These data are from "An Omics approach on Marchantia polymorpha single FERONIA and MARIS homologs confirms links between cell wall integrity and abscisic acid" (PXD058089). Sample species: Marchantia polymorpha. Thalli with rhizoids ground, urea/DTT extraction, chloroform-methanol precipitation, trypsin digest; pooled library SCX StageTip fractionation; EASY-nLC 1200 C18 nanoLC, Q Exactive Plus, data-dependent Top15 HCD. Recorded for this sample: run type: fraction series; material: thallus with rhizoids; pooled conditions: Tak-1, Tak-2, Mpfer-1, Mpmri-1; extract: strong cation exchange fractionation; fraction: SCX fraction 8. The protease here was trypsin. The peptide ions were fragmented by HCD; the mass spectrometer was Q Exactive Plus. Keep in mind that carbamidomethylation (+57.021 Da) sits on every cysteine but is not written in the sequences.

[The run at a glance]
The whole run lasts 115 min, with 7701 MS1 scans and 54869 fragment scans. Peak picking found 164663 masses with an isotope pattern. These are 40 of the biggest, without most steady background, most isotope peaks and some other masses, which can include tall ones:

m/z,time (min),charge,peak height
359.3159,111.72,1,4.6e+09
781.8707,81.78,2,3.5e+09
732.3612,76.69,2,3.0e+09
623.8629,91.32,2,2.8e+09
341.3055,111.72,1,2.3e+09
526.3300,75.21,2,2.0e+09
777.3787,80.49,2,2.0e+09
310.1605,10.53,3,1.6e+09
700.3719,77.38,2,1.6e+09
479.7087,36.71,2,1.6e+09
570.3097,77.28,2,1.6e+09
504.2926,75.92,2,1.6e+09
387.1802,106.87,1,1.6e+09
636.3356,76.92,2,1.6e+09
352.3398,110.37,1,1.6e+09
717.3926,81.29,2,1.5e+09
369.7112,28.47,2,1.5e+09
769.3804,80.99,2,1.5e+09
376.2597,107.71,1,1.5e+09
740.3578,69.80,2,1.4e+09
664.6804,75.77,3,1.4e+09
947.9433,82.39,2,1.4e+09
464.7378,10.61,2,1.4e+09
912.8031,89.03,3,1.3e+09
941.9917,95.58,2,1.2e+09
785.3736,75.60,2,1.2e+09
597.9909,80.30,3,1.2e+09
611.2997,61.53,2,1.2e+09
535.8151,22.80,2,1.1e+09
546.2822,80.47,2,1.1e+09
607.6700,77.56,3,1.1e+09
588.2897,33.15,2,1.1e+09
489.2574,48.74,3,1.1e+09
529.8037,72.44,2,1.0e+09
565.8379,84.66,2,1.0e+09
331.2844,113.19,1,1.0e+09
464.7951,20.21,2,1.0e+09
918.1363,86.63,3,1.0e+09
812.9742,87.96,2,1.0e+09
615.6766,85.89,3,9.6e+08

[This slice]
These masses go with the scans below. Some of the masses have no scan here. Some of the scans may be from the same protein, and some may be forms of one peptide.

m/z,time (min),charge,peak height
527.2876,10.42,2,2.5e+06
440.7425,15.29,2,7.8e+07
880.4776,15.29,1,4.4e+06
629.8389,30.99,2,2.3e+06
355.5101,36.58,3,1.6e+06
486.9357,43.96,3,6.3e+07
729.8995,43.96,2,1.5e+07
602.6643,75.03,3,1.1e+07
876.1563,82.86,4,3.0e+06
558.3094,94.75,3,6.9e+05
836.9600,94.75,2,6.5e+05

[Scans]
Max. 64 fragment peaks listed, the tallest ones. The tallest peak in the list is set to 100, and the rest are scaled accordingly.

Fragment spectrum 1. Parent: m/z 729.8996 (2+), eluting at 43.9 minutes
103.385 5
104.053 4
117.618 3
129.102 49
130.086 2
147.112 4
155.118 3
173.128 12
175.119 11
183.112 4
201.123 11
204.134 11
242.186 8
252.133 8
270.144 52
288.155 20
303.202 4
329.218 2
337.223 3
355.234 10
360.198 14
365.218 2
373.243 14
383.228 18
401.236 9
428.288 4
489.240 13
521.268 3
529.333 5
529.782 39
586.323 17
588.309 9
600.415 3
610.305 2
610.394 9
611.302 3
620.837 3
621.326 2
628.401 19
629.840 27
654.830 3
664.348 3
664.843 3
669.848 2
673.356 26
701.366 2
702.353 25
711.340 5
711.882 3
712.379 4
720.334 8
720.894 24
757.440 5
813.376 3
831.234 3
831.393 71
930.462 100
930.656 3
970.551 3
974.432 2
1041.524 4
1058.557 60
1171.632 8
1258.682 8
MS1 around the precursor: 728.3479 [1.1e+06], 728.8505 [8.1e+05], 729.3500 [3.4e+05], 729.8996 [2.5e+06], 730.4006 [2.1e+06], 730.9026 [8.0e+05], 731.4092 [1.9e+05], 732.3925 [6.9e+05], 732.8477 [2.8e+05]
Match: LSSIKVENVEANR
Assignment confidence: firm, 99%
Protein: Fructose-bisphosphate aldolase (MARPO_0031s0128, A0A2R6X7T8)
Assigned peaks:
m/z 173.128: a2
m/z 175.119: y1
m/z 183.112: b2-18
m/z 201.123: b2
m/z 242.186: IK internal
m/z 270.144: b3-18
m/z 288.155: b3
m/z 329.218: SIK internal
m/z 360.198: y3
m/z 373.243: a4
m/z 383.228: b4-18
m/z 401.236: b4
m/z 428.288: SIKV internal
m/z 489.240: y4
m/z 521.268: y9-17^2
m/z 529.333: b5
m/z 529.782: y9^2
m/z 586.323: y10^2
m/z 588.309: y5
m/z 610.394: b6-18
m/z 620.837: y11-18^2
m/z 621.326: y11-17^2
m/z 628.401: b6
m/z 629.840: y11^2
m/z 664.348: y12-18^2
m/z 664.843: y12-17^2
m/z 673.356: y12^2
m/z 702.353: y6
m/z 720.894: precursor-18^2
m/z 757.440: b7
m/z 813.376: y7-18
m/z 831.393: y7
m/z 930.462: y8
m/z 970.551: b9
m/z 1041.524: y9-17
m/z 1058.557: y9
m/z 1171.632: y10
m/z 1258.682: y11

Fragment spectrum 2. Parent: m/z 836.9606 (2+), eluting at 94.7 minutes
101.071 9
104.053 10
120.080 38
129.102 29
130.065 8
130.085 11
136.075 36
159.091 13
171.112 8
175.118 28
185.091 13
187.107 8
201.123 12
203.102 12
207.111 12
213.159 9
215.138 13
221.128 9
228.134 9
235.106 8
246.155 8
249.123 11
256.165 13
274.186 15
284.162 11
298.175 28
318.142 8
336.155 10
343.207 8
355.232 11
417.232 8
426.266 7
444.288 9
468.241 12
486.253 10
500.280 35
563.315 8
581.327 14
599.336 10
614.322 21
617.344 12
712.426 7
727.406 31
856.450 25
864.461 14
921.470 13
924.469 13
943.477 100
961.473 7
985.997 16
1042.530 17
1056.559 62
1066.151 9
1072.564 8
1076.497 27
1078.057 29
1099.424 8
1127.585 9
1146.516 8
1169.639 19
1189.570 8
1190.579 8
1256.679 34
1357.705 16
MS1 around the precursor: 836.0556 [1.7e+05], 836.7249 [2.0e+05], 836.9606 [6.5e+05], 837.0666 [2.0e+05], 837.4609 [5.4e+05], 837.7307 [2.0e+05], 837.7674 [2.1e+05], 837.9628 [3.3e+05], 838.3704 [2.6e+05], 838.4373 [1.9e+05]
Match: TTLTSLLSELNPEVR
Assignment confidence: firm, 99%
Protein: Raptor N-terminal CASPase-like domain-containing protein (AXG93_4689s1450, A0A176WKI0)
Assigned peaks:
m/z 175.118: y1
m/z 185.091: b2-18
m/z 201.123: SL internal
m/z 203.102: b2
m/z 215.138: TL internal
m/z 228.134: LN internal
m/z 274.186: y2
m/z 298.175: b3-18
m/z 417.232: b4
m/z 486.253: b5-18
m/z 500.280: y4
m/z 599.336: b6-18
m/z 614.322: y5
m/z 617.344: b6
m/z 712.426: b7-18
m/z 727.406: y6
m/z 856.450: y7
m/z 943.477: y8
m/z 1056.559: y9
m/z 1169.639: y10
m/z 1256.679: y11

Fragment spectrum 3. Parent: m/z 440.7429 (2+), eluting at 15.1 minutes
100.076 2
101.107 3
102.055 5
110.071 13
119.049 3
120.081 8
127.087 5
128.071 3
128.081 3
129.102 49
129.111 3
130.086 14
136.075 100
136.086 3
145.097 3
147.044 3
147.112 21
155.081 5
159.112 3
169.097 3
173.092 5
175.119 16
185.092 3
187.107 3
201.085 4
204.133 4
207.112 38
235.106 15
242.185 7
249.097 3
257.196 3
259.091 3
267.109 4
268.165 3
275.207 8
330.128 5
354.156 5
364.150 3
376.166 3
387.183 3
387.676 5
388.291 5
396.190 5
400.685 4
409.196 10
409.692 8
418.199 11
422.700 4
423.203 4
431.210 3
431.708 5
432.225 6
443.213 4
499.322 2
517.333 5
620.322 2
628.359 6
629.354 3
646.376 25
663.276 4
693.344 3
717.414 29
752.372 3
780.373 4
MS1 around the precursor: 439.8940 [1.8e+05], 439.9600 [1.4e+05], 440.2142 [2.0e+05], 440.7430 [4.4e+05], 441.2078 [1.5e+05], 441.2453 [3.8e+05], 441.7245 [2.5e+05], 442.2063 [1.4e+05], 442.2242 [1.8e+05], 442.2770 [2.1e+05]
Match: YAEELKK
Assignment confidence: firm, 99%
Protein: Fructose-bisphosphate aldolase (MARPO_0031s0128, A0A2R6X7T8)
Assigned peaks:
m/z 101.107: immonium K
m/z 102.055: immonium E
m/z 129.102: y1-18
m/z 130.086: y1-17
m/z 136.075: immonium Y
m/z 147.112: y1
m/z 173.092: AE-28 internal
m/z 201.085: AE internal
m/z 207.112: a2
m/z 235.106: b2
m/z 242.185: LK internal
m/z 257.196: y2-18
m/z 259.091: EE internal
m/z 275.207: y2
m/z 330.128: AEE internal
m/z 364.150: b3
m/z 388.291: y3
m/z 432.225: precursor-17^2
m/z 443.213: AEEL internal
m/z 499.322: y4-18
m/z 517.333: y4
m/z 629.354: y5-17
m/z 646.376: y5
m/z 717.414: y6

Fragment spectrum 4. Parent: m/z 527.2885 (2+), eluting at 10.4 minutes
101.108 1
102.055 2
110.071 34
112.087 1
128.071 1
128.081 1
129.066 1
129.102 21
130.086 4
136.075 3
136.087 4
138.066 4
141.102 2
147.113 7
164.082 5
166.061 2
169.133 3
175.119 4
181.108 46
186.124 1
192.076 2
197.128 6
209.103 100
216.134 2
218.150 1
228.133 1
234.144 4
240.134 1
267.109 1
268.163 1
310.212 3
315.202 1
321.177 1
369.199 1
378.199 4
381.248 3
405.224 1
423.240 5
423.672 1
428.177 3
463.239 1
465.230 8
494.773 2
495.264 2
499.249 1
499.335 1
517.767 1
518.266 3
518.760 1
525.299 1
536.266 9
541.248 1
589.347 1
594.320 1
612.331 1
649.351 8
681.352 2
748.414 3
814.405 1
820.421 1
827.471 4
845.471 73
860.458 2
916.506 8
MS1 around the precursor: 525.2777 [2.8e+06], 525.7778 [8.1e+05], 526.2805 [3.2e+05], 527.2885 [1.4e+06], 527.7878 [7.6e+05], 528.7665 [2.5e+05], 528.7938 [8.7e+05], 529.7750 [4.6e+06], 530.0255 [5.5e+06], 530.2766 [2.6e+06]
Match: HAPVIASGSSK
Assignment confidence: firm, 99%
Protein: Raptor N-terminal CASPase-like domain-containing protein (AXG93_4689s1450, A0A176WKI0)
Assigned peaks:
m/z 101.108: immonium K
m/z 110.071: immonium H
m/z 129.102: y1-18
m/z 130.086: y1-17
m/z 147.113: y1
m/z 169.133: PV-28 internal
m/z 181.108: a2
m/z 197.128: PV internal
m/z 209.103: b2
m/z 216.134: y2-18
m/z 234.144: y2
m/z 268.163: APV internal
m/z 310.212: PVI internal
m/z 321.177: y3
m/z 378.199: y4
m/z 381.248: APVI internal
m/z 405.224: b4
m/z 423.240: y9^2
m/z 465.230: y5
m/z 525.299: PVIASG internal
m/z 536.266: y6
m/z 589.347: b6
m/z 649.351: y7
m/z 748.414: y8
m/z 845.471: y9
m/z 916.506: y10

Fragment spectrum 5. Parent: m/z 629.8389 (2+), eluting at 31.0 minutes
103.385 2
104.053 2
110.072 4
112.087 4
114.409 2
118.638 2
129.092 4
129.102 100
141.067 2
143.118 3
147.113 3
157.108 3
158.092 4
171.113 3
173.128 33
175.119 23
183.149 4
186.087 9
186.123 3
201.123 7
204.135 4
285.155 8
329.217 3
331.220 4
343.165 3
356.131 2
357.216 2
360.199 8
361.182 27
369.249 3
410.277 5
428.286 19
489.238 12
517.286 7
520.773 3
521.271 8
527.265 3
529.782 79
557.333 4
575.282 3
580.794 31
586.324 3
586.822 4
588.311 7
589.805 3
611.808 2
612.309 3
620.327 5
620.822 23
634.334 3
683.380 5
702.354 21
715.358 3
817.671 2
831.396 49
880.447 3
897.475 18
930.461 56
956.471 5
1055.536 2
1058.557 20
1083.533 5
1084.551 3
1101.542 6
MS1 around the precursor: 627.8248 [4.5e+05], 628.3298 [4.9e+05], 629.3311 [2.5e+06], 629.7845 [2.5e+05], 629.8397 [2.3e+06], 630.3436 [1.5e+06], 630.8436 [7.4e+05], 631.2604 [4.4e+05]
Against scan 1, the neutral mass is about 200.12 Da lighter. Shared peaks include scan 1's y4, y5, y6, y7, y8, y9, y9^2 and y10^2. Shifted by that mass: that scan's b5 to 329.217 (b3 here), b6 to 428.286 (b4 here).
Match: SIKVENVEANR
Assignment confidence: firm, 99%
Protein: Fructose-bisphosphate aldolase (MARPO_0031s0128, A0A2R6X7T8)
Assigned peaks:
m/z 112.087: immonium R-17
m/z 157.108: y1-18
m/z 158.092: y1-17
m/z 173.128: a2
m/z 175.119: y1
m/z 186.087: AN internal
m/z 201.123: b2
m/z 329.217: b3
m/z 343.165: y6-17^2
m/z 357.216: KVE internal
m/z 360.199: y3
m/z 410.277: b4-18
m/z 428.286: b4
m/z 489.238: y4
m/z 520.773: y9-18^2
m/z 521.271: y9-17^2
m/z 529.782: y9^2
m/z 557.333: b5
m/z 586.324: y10^2
m/z 586.822: y10^2 iso1
m/z 588.311: y5
m/z 702.354: y6
m/z 831.396: y7
m/z 930.461: y8
m/z 1058.557: y9
m/z 1084.551: b10

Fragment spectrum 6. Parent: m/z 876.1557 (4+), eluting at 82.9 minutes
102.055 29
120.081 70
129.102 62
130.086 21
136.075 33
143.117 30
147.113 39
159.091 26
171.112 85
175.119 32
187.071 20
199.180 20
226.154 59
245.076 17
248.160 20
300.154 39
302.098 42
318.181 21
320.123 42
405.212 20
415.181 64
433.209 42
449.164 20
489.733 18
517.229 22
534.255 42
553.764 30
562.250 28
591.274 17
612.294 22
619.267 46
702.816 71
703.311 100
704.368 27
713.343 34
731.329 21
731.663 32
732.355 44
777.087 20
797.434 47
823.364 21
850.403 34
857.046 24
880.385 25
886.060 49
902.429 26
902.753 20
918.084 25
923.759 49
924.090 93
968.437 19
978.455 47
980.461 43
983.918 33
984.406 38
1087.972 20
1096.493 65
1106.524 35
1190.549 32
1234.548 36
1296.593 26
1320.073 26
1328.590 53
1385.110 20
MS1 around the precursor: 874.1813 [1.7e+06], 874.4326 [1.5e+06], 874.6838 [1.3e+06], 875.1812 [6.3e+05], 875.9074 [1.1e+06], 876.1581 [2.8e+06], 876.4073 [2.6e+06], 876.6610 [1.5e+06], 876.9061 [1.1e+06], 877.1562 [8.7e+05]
Match: no reliable match

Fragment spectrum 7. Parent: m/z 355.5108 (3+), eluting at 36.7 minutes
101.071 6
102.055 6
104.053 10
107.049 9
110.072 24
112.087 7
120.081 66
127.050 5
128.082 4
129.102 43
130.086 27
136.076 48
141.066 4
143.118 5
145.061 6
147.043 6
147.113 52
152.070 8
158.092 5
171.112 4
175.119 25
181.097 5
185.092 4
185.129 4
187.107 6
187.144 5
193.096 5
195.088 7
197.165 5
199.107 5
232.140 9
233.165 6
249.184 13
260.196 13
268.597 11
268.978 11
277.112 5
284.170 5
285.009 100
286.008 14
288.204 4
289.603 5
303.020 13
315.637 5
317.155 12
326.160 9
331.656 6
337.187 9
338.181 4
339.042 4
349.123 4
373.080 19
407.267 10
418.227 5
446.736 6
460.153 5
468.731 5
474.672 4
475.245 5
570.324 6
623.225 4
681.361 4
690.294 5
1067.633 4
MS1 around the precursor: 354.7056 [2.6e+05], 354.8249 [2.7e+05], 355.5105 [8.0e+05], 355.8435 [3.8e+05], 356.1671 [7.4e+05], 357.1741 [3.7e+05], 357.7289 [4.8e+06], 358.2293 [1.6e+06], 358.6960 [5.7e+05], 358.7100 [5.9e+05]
Match: DGGHQYFIK
Assignment confidence: firm, 99%
Protein: Raptor N-terminal CASPase-like domain-containing protein (AXG93_4689s1450, A0A176WKI0)
Assigned peaks:
m/z 101.071: immonium Q
m/z 110.072: immonium H
m/z 120.081: immonium F
m/z 129.102: y1-18
m/z 130.086: y1-17
m/z 136.076: immonium Y
m/z 145.061: a2
m/z 147.113: y1
m/z 260.196: y2
m/z 349.123: b4-18
m/z 407.267: y3
m/z 418.227: y6^2
m/z 446.736: y7^2
m/z 475.245: y8^2
m/z 570.324: y4
m/z 681.361: y5-17

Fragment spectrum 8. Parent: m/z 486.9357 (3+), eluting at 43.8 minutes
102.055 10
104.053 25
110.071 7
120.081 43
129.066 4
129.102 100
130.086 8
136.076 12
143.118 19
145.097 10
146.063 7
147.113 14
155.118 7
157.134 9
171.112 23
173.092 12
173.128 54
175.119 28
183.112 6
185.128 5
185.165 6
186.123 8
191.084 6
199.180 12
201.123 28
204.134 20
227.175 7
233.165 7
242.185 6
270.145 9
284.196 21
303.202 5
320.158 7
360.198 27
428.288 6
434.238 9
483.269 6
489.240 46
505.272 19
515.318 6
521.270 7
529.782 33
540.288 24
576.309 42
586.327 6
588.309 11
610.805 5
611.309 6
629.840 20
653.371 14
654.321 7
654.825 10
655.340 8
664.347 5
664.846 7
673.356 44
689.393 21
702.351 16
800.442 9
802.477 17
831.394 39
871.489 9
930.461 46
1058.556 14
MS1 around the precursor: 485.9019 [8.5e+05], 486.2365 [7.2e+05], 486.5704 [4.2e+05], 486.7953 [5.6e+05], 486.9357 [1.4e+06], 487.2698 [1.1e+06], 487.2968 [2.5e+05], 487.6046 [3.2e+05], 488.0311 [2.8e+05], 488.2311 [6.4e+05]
Same neutral mass as scan 1, in a different charge state and at about the same time. Shared peaks include that scan's y6, y7, y8, y9, y9^2, y10^2, y11^2 and y12^2.
Match: LSSIKVENVEANR
Assignment confidence: firm, 99%
Protein: Fructose-bisphosphate aldolase (MARPO_0031s0128, A0A2R6X7T8)
Assigned peaks:
m/z 102.055: immonium E
m/z 173.128: a2
m/z 175.119: y1
m/z 183.112: b2-18
m/z 201.123: b2
m/z 242.185: IK internal
m/z 270.145: b3-18
m/z 360.198: y3
m/z 428.288: SIKV internal
m/z 489.240: y4
m/z 521.270: y9-17^2
m/z 529.782: y9^2
m/z 586.327: y10^2
m/z 588.309: y5
m/z 629.840: y11^2
m/z 664.347: y12-18^2
m/z 664.846: y12-17^2
m/z 673.356: y12^2
m/z 702.351: y6
m/z 831.394: y7
m/z 871.489: b8
m/z 930.461: y8
m/z 1058.556: y9

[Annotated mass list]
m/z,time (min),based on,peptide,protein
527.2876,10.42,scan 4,HAPVIASGSSK,Raptor N-terminal CASPase-like domain-containing protein (A0A176WKI0)
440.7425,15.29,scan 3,YAEELKK,Fructose-bisphosphate aldolase (A0A2R6X7T8)
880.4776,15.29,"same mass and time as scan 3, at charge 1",YAEELKK,Fructose-bisphosphate aldolase (A0A2R6X7T8)
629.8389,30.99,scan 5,SIKVENVEANR,Fructose-bisphosphate aldolase (A0A2R6X7T8)
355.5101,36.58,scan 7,DGGHQYFIK,Raptor N-terminal CASPase-like domain-containing protein (A0A176WKI0)
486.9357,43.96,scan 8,LSSIKVENVEANR,Fructose-bisphosphate aldolase (A0A2R6X7T8)
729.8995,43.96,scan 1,LSSIKVENVEANR,Fructose-bisphosphate aldolase (A0A2R6X7T8)
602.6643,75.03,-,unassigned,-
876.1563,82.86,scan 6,unassigned,-
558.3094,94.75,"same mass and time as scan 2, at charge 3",TTLTSLLSELNPEVR,Raptor N-terminal CASPase-like domain-containing protein (A0A176WKI0)
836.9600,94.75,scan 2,TTLTSLLSELNPEVR,Raptor N-terminal CASPase-like domain-containing protein (A0A176WKI0)

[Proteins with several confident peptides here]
- Scans 1, 3, 5 and 8: 3 peptides of Fructose-bisphosphate aldolase (MARPO_0031s0128, A0A2R6X7T8). These scans cover residues 8-14 and 40-52 of its 357 residues.
- Scans 2, 4 and 7: 3 peptides of Raptor N-terminal CASPase-like domain-containing protein (AXG93_4689s1450, A0A176WKI0). These scans cover residues 569-577, 665-679 and 1345-1355 of its 1416 residues.